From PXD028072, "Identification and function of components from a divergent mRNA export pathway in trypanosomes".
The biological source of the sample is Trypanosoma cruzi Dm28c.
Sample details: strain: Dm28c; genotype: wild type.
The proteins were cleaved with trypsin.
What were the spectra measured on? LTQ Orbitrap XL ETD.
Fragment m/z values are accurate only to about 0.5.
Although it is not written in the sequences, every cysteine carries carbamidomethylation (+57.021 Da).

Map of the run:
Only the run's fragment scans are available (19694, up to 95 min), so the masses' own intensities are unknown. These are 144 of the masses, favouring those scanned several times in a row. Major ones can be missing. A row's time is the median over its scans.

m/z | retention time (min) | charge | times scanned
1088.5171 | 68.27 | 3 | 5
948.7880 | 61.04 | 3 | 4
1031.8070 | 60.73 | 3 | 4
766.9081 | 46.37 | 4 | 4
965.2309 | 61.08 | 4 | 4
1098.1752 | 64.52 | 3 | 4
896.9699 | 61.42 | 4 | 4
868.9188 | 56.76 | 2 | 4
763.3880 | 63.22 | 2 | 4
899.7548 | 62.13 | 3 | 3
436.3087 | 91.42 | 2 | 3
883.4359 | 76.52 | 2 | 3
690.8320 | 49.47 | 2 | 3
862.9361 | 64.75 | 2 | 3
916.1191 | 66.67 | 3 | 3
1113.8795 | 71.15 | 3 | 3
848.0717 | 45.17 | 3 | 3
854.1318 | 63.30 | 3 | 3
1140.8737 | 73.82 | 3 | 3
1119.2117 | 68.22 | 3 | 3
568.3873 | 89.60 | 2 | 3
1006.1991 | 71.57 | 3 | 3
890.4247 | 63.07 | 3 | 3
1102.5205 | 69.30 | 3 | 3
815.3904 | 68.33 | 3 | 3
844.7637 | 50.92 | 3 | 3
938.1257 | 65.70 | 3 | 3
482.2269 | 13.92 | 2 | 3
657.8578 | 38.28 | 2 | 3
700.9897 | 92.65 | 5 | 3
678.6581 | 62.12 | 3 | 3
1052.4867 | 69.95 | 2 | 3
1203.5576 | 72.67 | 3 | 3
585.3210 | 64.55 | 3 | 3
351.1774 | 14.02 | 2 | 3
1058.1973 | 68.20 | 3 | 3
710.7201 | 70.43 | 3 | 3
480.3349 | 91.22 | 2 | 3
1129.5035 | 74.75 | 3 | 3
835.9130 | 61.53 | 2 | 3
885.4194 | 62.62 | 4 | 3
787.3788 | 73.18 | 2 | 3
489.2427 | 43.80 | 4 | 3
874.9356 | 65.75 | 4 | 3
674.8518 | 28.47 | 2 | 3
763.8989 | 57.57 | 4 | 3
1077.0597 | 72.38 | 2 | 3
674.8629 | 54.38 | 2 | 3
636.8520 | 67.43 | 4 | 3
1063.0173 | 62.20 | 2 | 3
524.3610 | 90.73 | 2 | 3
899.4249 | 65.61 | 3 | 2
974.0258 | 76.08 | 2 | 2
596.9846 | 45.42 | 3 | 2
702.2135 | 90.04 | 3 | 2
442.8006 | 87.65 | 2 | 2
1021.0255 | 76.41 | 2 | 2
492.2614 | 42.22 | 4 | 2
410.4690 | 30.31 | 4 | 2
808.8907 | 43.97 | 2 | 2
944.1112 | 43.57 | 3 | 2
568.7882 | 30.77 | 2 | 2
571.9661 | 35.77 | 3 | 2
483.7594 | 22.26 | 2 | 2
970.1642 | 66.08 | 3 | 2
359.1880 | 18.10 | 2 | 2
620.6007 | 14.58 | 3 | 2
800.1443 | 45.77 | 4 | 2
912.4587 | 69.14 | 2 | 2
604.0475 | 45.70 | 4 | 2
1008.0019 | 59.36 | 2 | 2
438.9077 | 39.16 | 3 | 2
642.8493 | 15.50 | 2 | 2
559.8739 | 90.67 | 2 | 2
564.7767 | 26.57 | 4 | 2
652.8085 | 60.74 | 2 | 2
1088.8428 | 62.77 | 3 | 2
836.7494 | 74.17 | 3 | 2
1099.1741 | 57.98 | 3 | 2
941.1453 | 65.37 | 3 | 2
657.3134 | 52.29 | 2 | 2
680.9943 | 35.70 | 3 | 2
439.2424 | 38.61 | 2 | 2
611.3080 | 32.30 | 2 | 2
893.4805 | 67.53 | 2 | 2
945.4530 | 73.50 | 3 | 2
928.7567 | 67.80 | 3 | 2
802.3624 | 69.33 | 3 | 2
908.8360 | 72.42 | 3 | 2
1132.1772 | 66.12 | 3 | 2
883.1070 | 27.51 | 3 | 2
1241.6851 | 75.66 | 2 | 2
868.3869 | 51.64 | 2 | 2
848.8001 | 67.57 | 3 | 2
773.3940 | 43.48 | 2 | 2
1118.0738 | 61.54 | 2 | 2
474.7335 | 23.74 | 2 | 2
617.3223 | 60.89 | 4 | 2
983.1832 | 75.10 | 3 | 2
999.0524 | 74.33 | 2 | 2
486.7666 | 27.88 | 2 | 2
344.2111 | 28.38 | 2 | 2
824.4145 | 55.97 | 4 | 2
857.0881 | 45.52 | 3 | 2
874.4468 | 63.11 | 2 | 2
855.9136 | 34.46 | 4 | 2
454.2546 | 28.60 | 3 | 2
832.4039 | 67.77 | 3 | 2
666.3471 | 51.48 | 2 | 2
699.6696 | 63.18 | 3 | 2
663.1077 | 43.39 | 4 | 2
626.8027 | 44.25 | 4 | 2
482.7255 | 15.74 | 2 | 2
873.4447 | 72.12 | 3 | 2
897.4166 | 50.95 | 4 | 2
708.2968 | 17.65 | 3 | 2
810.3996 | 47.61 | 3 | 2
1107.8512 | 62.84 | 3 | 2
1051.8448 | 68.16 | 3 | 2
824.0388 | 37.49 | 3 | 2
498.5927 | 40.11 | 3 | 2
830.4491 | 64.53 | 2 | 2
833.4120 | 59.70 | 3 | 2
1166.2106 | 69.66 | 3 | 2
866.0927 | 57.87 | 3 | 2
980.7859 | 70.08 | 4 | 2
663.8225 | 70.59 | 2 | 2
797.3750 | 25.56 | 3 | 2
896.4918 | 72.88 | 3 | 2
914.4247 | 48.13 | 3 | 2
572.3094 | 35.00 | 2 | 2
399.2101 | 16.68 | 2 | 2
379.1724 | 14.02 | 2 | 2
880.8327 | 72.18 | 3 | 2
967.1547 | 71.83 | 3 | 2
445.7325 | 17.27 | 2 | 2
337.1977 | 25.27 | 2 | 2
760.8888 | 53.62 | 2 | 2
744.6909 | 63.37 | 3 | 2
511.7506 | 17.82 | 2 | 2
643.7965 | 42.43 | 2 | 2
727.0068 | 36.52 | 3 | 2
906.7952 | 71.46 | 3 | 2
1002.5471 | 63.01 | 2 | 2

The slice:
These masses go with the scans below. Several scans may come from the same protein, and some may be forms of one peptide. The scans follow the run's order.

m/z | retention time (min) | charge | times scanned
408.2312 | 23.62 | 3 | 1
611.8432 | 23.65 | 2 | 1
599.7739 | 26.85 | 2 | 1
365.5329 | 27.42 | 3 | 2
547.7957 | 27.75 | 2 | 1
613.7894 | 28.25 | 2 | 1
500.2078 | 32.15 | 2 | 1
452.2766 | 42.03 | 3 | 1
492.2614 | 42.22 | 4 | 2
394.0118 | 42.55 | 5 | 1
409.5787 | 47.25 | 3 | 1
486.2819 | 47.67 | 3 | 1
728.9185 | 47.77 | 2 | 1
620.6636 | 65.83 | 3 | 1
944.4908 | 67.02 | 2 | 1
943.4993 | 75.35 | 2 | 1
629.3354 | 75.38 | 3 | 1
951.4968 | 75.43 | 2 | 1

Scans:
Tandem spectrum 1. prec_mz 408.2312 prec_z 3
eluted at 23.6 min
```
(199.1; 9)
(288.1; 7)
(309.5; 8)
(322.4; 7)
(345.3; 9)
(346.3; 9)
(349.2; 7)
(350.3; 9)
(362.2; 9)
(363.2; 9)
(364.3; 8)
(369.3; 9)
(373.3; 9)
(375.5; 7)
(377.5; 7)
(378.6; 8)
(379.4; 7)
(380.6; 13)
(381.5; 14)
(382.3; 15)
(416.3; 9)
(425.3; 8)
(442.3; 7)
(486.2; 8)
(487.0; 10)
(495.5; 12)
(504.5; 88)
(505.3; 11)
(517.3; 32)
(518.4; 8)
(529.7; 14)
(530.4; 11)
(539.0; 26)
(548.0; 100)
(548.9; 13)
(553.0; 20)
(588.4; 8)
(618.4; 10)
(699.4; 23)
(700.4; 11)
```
Leading candidate: KSPEYTTLRK (0.99)
Marked peaks: 416.3 [y3]; 517.3 [y4]; 618.4 [y5]; 504.5 [y8^2]; 548.0 [y9^2]; 442.3 [b4]; 199.1 [b2-NH3]; 425.3 [b4-NH3]; 539.0 [b9^2 or y9-H2O^2]; 518.4 [y4 13C]

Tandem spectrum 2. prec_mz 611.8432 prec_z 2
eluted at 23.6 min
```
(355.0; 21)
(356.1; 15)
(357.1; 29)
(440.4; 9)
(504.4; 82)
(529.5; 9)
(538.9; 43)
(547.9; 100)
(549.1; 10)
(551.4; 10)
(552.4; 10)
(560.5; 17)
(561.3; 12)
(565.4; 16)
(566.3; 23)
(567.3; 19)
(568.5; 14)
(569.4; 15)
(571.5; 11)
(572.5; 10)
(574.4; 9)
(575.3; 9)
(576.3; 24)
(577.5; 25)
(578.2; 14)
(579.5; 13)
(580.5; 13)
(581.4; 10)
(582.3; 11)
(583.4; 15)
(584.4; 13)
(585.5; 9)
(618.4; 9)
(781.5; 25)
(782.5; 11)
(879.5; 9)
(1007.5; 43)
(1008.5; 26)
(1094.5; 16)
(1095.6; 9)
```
Same neutral mass as scan 1, at another charge and at about the same time. Recurring here: that scan's y5, y8^2 and y9^2.
Leading candidate: KSPEYTTLRK (0.99)
Marked peaks: 618.4 [y5]; 781.5 [y6]; 1007.5 [y8]; 504.4 [y8^2]; 1094.5 [y9]; 547.9 [y9^2]; 538.9 [b9^2 or y9-H2O^2]; 782.5 [y6 13C]; 1008.5 [y8 13C]; 1095.6 [y9 13C]

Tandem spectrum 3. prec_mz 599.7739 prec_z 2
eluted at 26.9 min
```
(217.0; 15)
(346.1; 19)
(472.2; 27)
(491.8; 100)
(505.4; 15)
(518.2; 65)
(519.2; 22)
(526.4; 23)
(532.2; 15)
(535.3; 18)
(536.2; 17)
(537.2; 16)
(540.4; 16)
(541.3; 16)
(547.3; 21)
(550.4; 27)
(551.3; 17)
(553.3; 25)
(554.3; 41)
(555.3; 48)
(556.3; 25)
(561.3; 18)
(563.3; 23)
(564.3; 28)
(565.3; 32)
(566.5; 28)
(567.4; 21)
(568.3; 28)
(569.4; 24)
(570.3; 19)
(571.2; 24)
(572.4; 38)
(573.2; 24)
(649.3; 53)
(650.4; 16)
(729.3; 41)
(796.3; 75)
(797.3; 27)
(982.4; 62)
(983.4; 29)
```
Leading candidate: SEGEFMGDKAK (0.99)
Marked peaks: 346.1 [y3]; 518.2 [y5]; 649.3 [y6]; 796.3 [y7]; 982.4 [y9]; 491.8 [y9^2]; 217.0 [b2]; 532.2 [b5-H2O]; 519.2 [y5 13C]; 650.4 [y6 13C]; 797.3 [y7 13C]; 983.4 [y9 13C]

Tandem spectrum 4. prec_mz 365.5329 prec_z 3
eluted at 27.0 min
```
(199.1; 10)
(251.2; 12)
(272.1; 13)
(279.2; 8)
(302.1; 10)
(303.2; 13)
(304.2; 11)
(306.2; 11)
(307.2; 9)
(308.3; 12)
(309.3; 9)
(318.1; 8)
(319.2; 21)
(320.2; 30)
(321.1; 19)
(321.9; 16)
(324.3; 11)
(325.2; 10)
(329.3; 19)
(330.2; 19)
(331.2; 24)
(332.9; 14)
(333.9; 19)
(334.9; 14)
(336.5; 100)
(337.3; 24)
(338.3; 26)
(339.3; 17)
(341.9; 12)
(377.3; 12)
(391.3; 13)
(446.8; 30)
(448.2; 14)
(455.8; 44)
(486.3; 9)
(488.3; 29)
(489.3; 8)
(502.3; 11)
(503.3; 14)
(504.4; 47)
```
Leading candidate: SPEYTTLRK (0.85); or none of these (0.15)
Marked peaks: 303.2 [y2]; 391.3 [y6^2]; 455.8 [y7^2]; 504.4 [y8^2]; 336.5 [y8^3]

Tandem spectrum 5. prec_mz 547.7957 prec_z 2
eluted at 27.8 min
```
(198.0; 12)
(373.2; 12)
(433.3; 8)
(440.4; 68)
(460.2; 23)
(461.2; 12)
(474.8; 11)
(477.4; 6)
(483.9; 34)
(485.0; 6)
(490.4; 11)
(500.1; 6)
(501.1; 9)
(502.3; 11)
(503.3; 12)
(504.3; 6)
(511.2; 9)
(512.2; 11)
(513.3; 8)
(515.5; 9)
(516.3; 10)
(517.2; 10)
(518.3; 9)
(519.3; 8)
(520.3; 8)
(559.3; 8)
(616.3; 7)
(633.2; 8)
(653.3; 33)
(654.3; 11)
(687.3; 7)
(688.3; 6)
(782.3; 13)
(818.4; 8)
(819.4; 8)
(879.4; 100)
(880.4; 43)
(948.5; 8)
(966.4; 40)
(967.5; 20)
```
Against scan 1, the neutral mass is about 128.09 Da lighter. Moved by the same mass, divided by the ion's charge: scan 1's y5 to 490.4 (y4 here), y8^2 to 440.4 (y7^2 here), y9^2 to 483.9 (y8^2 here).
Leading candidate: KSPEYTTLR (0.99)
Marked peaks: 490.4 [y4]; 653.3 [y5]; 782.3 [y6]; 879.4 [y7]; 440.4 [y7^2]; 966.4 [y8]; 483.9 [y8^2]; 948.5 [y8-H2O]; 474.8 [y8-H2O^2]; 198.0 [b2-H2O]; 654.3 [y5 13C]; 880.4 [y7 13C]; 967.5 [y8 13C]

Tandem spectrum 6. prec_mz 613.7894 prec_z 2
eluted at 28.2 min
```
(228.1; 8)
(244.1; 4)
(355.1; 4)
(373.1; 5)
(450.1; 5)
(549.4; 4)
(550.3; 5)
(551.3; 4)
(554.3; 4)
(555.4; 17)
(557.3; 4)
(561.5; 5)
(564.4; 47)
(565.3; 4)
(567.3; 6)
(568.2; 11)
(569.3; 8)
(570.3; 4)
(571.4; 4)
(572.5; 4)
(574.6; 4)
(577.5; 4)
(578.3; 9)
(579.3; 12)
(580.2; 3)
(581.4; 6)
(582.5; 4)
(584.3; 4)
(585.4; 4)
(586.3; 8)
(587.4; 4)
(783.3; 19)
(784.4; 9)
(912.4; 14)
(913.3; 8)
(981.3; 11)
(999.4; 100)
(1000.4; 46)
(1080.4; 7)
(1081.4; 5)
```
Leading candidate: VKSEGEFMGDK (0.99)
Marked peaks: 450.1 [y4]; 783.3 [y7]; 912.4 [y8]; 999.4 [y9]; 564.4 [y10^2]; 228.1 [b2]; 1080.4 [b10]; 244.1 [y2-H2O]; 579.3 [y5-H2O]; 981.3 [y9-H2O]; 555.4 [y10-H2O^2]; 784.4 [y7 13C]; 913.3 [y8 13C]; 1000.4 [y9 13C]; 1081.4 [b10 13C]

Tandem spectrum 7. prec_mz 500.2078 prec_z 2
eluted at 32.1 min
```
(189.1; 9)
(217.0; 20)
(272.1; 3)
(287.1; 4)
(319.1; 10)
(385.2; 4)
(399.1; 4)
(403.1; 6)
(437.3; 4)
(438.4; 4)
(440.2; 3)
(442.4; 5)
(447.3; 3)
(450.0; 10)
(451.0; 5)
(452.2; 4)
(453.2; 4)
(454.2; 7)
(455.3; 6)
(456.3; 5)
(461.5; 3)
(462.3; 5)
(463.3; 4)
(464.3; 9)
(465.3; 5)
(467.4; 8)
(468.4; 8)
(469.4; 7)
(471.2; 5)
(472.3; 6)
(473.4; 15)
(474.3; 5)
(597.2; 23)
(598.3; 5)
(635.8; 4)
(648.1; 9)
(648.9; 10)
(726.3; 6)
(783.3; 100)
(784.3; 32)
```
Against scan 3, the neutral mass is about 199.13 Da lighter. The peaks in common include that scan's b2. Shifted by that mass: that scan's y5 to 319.1 (y3 here), y6 to 450.0 (y4 here), y7 to 597.2 (y5 here), y9 to 783.3 (y7 here).
Leading candidate: SEGEFMGDK (0.99)
Marked peaks: 319.1 [y3]; 450.0 [y4]; 597.2 [y5]; 726.3 [y6]; 783.3 [y7]; 217.0 [b2]; 403.1 [b4]; 385.2 [b4-H2O]; 189.1 [a2]; 598.3 [y5 13C]; 784.3 [y7 13C]

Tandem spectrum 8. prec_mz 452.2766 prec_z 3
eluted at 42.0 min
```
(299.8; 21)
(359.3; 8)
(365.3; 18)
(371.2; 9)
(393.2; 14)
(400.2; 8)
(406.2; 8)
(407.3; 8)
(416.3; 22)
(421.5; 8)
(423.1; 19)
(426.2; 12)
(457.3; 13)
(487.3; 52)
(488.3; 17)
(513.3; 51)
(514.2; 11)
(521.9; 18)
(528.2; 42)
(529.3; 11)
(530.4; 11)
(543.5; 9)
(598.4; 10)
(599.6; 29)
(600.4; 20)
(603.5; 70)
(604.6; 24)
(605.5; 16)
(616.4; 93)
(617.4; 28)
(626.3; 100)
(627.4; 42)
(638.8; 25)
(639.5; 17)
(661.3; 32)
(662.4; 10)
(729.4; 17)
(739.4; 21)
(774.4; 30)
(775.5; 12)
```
Leading candidate: RVDAALIEAIRK (0.99)
Marked peaks: 416.3 [y3]; 487.3 [y4]; 616.4 [y5]; 729.4 [y6]; 365.3 [y6^2]; 457.3 [y8^2]; 371.2 [b3]; 513.3 [b5]; 626.3 [b6]; 739.4 [b7]; 488.3 [y4 13C]; 514.2 [b5 13C]; 617.4 [y5 13C]; 627.4 [b6 13C]

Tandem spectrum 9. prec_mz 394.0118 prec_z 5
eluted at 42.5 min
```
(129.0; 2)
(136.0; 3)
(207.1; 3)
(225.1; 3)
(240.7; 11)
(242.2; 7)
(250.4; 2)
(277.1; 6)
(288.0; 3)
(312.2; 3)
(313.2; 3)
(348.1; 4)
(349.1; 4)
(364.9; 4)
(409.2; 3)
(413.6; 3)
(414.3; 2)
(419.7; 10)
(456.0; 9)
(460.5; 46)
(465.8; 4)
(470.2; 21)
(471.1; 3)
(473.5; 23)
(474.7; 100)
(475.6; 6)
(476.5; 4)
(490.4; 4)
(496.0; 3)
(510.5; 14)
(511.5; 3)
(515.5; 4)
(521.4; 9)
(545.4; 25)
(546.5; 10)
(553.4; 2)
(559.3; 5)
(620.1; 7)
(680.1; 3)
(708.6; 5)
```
Leading candidate: AGYLHSVFTIKPGDAPHR (0.99)
Marked peaks: 312.2 [y2]; 409.2 [y3]; 240.7 [y4^2]; 496.0 [y9^2]; 521.4 [y14^3]; 129.0 [b2]; 545.4 [b10^2]; 136.0 [immonium Y]

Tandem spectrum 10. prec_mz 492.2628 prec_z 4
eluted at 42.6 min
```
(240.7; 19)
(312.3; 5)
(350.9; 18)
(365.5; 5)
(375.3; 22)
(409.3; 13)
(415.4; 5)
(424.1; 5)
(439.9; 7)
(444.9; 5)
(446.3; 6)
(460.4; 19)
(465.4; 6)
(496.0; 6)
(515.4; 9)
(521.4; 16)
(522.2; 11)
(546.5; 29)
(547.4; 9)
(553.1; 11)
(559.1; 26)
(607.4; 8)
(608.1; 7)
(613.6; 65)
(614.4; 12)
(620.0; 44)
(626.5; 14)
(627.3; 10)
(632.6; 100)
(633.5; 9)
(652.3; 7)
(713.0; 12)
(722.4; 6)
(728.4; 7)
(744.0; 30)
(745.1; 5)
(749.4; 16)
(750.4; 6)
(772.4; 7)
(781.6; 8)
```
The same neutral mass as scan 9, in a different charge state and at about the same time. Recurring here: that scan's y2, y3, y4^2, y9^2 and y14^3.
Leading candidate: AGYLHSVFTIKPGDAPHR (0.99)
Marked peaks: 312.3 [y2]; 409.3 [y3]; 240.7 [y4^2]; 652.3 [y6]; 749.4 [y7]; 375.3 [y7^2]; 496.0 [y9^2]; 546.5 [y10^2]; 620.0 [y11^2]; 713.0 [y13^2]; 781.6 [y14^2]; 521.4 [y14^3]; 559.1 [y15^3]; 613.6 [y16^3]; 632.6 [y17^3]; 728.4 [b7]; 744.0 [b14^2]; 772.4 [y14-H2O^2]; 750.4 [y7 13C]

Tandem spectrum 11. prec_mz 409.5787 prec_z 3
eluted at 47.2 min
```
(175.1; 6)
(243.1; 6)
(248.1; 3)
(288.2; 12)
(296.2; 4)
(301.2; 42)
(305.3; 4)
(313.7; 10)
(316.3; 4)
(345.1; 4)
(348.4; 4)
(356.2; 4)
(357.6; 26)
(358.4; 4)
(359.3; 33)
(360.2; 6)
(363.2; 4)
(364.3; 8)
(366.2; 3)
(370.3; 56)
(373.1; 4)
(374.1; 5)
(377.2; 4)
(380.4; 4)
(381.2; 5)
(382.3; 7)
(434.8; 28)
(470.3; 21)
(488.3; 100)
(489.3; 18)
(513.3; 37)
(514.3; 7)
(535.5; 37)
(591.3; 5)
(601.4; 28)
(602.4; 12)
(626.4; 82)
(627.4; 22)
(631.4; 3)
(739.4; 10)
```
Relative to scan 8, this peptide measures about 128.09 Da lighter. Recurring here: that scan's b5, b6 and b7. Moved by the same mass, divided by the ion's charge: scan 8's y3 to 288.2 (y2 here), y4 to 359.3 (y3 here), y5 to 488.3 (y4 here), y6 to 601.4 (y5 here), y6^2 to 301.2 (y5^2 here).
Leading candidate: RVDAALIEAIR (0.99)
Marked peaks: 175.1 [y1]; 288.2 [y2]; 359.3 [y3]; 488.3 [y4]; 601.4 [y5]; 301.2 [y5^2]; 357.6 [y6^2]; 535.5 [y10^2]; 513.3 [b5]; 626.4 [b6]; 313.7 [b6^2]; 739.4 [b7]; 370.3 [b7^2]; 434.8 [b8^2]; 248.1 [b5-H2O^2]; 470.3 [b9^2 or y4-H2O]; 360.2 [y3 13C]; 489.3 [y4 13C]; 514.3 [b5 13C]; 602.4 [y5 13C]; 627.4 [b6 13C]

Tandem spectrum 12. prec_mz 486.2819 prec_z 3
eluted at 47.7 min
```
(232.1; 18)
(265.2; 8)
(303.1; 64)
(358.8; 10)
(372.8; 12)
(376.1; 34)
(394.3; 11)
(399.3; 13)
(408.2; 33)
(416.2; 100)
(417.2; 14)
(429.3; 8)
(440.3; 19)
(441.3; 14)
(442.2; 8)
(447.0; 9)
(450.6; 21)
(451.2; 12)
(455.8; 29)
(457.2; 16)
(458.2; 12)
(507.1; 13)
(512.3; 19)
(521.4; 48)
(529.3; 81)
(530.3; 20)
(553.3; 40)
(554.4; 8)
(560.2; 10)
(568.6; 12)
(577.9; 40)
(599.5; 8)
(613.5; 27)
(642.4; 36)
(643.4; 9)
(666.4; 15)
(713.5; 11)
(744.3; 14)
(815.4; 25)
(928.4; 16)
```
Leading candidate: SCKPGTIAIILAGR (0.99)
Marked peaks: 232.1 [y2]; 303.1 [y3]; 416.2 [y4]; 529.3 [y5]; 265.2 [y5^2]; 642.4 [y6]; 713.5 [y7]; 376.1 [b3]; 744.3 [b7]; 372.8 [b7^2]; 815.4 [b8]; 408.2 [b8^2]; 928.4 [b9]; 521.4 [b10^2]; 577.9 [b11^2]; 613.5 [b12^2]; 399.3 [b8-H2O^2 or y4-NH3]; 512.3 [y5-NH3 or b10-H2O^2]; 417.2 [y4 13C]; 530.3 [y5 13C]; 643.4 [y6 13C]

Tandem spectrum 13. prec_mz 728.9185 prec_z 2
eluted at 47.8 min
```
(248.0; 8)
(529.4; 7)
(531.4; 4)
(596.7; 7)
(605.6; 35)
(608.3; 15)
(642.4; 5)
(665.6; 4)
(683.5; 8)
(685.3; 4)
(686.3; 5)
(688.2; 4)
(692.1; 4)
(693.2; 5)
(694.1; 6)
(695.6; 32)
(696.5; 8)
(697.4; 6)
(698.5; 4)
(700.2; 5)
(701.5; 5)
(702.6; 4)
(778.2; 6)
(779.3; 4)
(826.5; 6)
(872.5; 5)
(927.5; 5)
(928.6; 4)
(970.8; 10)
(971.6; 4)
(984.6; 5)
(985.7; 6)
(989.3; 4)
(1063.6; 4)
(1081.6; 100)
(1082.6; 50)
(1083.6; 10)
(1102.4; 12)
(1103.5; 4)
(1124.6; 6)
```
Leading candidate: SCKPGTIAIILAGR (0.99)
Marked peaks: 529.4 [y5]; 642.4 [y6]; 826.5 [y8]; 927.5 [y9]; 984.6 [y10]; 1081.6 [y11]; 605.6 [y12^2]; 685.3 [y13^2]; 248.0 [b2]; 1063.6 [y11-H2O]; 1082.6 [y11 13C]

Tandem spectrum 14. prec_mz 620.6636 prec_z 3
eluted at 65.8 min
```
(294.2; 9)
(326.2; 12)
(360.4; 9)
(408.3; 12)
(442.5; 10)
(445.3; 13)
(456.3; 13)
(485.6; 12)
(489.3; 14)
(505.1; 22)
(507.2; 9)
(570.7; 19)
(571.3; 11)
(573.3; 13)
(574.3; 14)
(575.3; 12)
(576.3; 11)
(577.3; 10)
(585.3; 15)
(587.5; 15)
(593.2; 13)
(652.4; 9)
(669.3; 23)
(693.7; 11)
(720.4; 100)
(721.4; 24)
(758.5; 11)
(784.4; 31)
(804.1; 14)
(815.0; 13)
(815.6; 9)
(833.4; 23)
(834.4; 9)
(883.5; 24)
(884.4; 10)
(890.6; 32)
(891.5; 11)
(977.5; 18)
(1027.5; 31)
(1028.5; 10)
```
Leading candidate: VNIENVDVSGITPDIFK (0.98)
Marked peaks: 294.2 [y2]; 720.4 [y6]; 833.4 [y7]; 890.6 [y8]; 977.5 [y9]; 489.3 [y9^2]; 456.3 [b4]; 669.3 [b6]; 784.4 [b7]; 883.5 [b8]; 442.5 [b8^2]; 1027.5 [b10]; 758.5 [y14-H2O^2]; 652.4 [b6-NH3]; 721.4 [y6 13C]; 834.4 [y7 13C]; 884.4 [b8 13C]; 891.5 [y8 13C]; 1028.5 [b10 13C]

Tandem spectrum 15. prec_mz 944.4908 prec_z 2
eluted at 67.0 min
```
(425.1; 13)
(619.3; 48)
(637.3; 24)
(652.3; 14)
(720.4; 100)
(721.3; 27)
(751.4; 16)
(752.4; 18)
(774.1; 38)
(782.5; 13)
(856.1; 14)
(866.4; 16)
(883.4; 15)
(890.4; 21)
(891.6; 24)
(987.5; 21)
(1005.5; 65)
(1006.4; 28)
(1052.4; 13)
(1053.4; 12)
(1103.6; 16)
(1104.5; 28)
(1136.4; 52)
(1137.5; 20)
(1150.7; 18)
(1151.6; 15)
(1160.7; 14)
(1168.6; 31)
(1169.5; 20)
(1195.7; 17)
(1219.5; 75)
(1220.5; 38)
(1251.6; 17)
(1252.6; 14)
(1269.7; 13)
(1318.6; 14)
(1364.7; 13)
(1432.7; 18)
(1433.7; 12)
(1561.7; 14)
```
Against scan 14, the neutral mass is about 28.00 Da heavier. The peaks in common include scan 14's b8, y6 and y8. Moved by the same mass: that scan's y9 to 1005.5.
Leading candidate: VNIENVDVS(+27.99)GITPDIFK (0.90)
Marked peaks: 619.3 [y5]; 720.4 [y6]; 890.4 [y8]; 1005.5 [y9]; 1104.5 [y10]; 1219.5 [y11]; 1318.6 [y12]; 1432.7 [y13]; 1561.7 [y14]; 883.4 [b8]; 1168.6 [b11]; 1269.7 [b12]; 987.5 [y9-H2O]; 652.3 [b6-NH3]; 866.4 [b8-NH3]; 1251.6 [b12-H2O]; 721.3 [y6 13C]; 1006.4 [y9 13C]; 1169.5 [b11 13C]; 1220.5 [y11 13C]; 1433.7 [y13 13C]

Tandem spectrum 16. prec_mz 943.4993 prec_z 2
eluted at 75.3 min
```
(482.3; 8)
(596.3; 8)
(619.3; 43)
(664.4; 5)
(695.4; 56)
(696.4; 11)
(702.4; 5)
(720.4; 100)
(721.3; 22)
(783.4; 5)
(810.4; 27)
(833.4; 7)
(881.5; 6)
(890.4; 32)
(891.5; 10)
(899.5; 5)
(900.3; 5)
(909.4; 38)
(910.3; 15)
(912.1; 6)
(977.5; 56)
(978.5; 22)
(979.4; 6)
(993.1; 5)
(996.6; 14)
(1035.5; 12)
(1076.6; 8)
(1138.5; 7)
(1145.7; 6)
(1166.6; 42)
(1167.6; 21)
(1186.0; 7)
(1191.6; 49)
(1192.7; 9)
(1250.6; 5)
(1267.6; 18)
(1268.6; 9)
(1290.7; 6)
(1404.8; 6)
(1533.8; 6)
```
Compared with scan 14, this peptide measures about 26.02 Da heavier. Recurring here: that scan's y6, y7, y8 and y9. Moved by the same mass: scan 14's b4 to 482.3, b6 to 695.4, b7 to 810.4, b8 to 909.4.
Leading candidate: (+26.02)-VNIENVDVSGITPDIFK (0.85); or none of these (0.15)
Marked peaks: 619.3 [y5]; 720.4 [y6]; 833.4 [y7]; 890.4 [y8]; 977.5 [y9]; 1076.6 [y10]; 1191.6 [y11]; 1290.7 [y12]; 1404.8 [y13]; 1533.8 [y14]; 482.3 [b4]; 596.3 [b5]; 695.4 [b6]; 810.4 [b7]; 909.4 [b8]; 996.6 [b9]; 1166.6 [b11]; 1267.6 [b12]; 702.4 [y6-H2O]; 1035.5 [b10-H2O]; 1250.6 [b12-NH3]; 1138.5 [a11]; 696.4 [b6 13C]; 721.3 [y6 13C]; 891.5 [y8 13C]; 910.3 [b8 13C]; 1167.6 [b11 13C]; 1192.7 [y11 13C]; 1268.6 [b12 13C]

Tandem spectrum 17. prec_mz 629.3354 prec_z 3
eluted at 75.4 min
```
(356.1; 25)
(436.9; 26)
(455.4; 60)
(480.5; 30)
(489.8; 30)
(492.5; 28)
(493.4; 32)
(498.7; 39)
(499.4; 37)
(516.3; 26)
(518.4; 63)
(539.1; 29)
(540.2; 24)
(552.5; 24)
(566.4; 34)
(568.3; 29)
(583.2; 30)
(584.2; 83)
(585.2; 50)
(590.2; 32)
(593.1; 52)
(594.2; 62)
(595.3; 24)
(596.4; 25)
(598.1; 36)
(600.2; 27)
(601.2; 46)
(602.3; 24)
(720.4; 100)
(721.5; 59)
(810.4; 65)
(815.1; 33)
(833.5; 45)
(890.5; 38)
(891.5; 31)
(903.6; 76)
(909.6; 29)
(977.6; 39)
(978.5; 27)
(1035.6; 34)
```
Leading candidate: (+26.02)-VNIENVDVSGITPDIFK (0.30); or none of these (0.70)
Marked peaks: 720.4 [y6]; 833.5 [y7]; 890.5 [y8]; 977.6 [y9]; 539.1 [y10^2]; 810.4 [b7]; 909.6 [b8]; 455.4 [b8^2]; 498.7 [b9^2]; 584.2 [b11^2]; 436.9 [y8-H2O^2]; 518.4 [b10-H2O^2]; 568.3 [a5]; 596.4 [y11^2 or b5]; 721.5 [y6 13C]; 978.5 [y9 13C]

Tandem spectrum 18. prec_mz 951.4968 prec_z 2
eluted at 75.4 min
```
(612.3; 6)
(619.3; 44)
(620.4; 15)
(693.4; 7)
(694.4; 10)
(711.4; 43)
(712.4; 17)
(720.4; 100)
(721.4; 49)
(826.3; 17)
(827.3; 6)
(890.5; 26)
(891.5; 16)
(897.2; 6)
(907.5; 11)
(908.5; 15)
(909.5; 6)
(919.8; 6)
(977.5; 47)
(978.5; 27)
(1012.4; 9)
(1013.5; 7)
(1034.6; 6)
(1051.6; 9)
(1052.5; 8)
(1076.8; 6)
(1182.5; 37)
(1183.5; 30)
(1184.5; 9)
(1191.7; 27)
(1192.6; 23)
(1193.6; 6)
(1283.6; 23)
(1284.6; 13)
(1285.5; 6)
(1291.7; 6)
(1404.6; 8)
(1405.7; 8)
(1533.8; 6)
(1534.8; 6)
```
Against scan 14, this peptide measures about 42.01 Da heavier. Recurring here: that scan's y6, y8 and y9. Moved by the same mass: that scan's b6 to 711.4, b7 to 826.3.
Leading candidate: (+42.01)-VNIENVDVSGITPDIFK (0.80); or none of these (0.20)
Marked peaks: 619.3 [y5]; 720.4 [y6]; 890.5 [y8]; 977.5 [y9]; 1191.7 [y11]; 1404.6 [y13]; 1533.8 [y14]; 612.3 [b5]; 711.4 [b6]; 826.3 [b7]; 1012.4 [b9]; 1182.5 [b11]; 1283.6 [b12]; 693.4 [b6-H2O]; 694.4 [b6-NH3]; 907.5 [b8-H2O]; 908.5 [b8-NH3]; 1051.6 [b10-H2O]; 620.4 [y5 13C]; 712.4 [b6 13C]; 721.4 [y6 13C]; 827.3 [b7 13C]; 891.5 [y8 13C]; 909.5 [b8-NH3 13C]; 978.5 [y9 13C]; 1013.5 [b9 13C]; 1183.5 [b11 13C]; 1192.6 [y11 13C]; 1284.6 [b12 13C]; 1405.7 [y13 13C]; 1534.8 [y14 13C]

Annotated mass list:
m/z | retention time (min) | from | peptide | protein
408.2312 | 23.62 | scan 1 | KSPEYTTLRK | Putative 60S ribosomal protein L6 (A0A2V2V043)
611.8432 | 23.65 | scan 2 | KSPEYTTLRK | Putative 60S ribosomal protein L6 (A0A2V2V043)
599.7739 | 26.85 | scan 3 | SEGEFMGDKAK | Putative 60S ribosomal protein L6 (A0A2V2V043)
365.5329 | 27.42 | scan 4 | SPEYTTLRK | Putative 60S ribosomal protein L6 (A0A2V2V043)
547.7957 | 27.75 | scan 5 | KSPEYTTLR | Putative 60S ribosomal protein L6 (A0A2V2V043)
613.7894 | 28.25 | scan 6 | VKSEGEFMGDK | Putative 60S ribosomal protein L6 (A0A2V2V043)
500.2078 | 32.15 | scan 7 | SEGEFMGDK | Putative 60S ribosomal protein L6 (A0A2V2V043)
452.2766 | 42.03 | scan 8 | RVDAALIEAIRK | Putative 60S ribosomal protein L6 (A0A2V2V043)
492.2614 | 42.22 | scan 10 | AGYLHSVFTIKPGDAPHR | Putative 60S ribosomal protein L6 (A0A2V2V043)
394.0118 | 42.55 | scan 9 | AGYLHSVFTIKPGDAPHR | Putative 60S ribosomal protein L6 (A0A2V2V043)
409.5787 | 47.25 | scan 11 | RVDAALIEAIR | Putative 60S ribosomal protein L6 (A0A2V2V043)
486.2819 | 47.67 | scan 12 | SCKPGTIAIILAGR | Putative 60S ribosomal protein L6 (A0A2V2V043)
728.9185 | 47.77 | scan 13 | SCKPGTIAIILAGR | Putative 60S ribosomal protein L6 (A0A2V2V043)
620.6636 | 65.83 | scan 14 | VNIENVDVSGITPDIFK | Putative 60S ribosomal protein L6 (A0A2V2V043)
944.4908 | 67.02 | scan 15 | VNIENVDVS(+27.99)GITPDIFK | Putative 60S ribosomal protein L6 (A0A2V2V043)
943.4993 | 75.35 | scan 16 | (+26.02)-VNIENVDVSGITPDIFK | Putative 60S ribosomal protein L6 (A0A2V2V043)
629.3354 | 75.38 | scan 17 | (+26.02)-VNIENVDVSGITPDIFK (only a guess) | Putative 60S ribosomal protein L6 (A0A2V2V043), if the peptide is right
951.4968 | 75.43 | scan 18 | (+42.01)-VNIENVDVSGITPDIFK (uncertain) | Putative 60S ribosomal protein L6 (A0A2V2V043), if the peptide is right

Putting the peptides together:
- Scans 1, 2, 3, 4, 5, 6, 7, 8, 9, 10, 11, 12, 13, 14, 15 and 16: 11 peptides of Putative 60S ribosomal protein L6 (C4B63_246g6, A0A2V2V043). These scans cover residues 20-43, 89-105, 113-125, 154-165 and 173-190 of its 193 residues. Scans 17 and 18 may belong here too.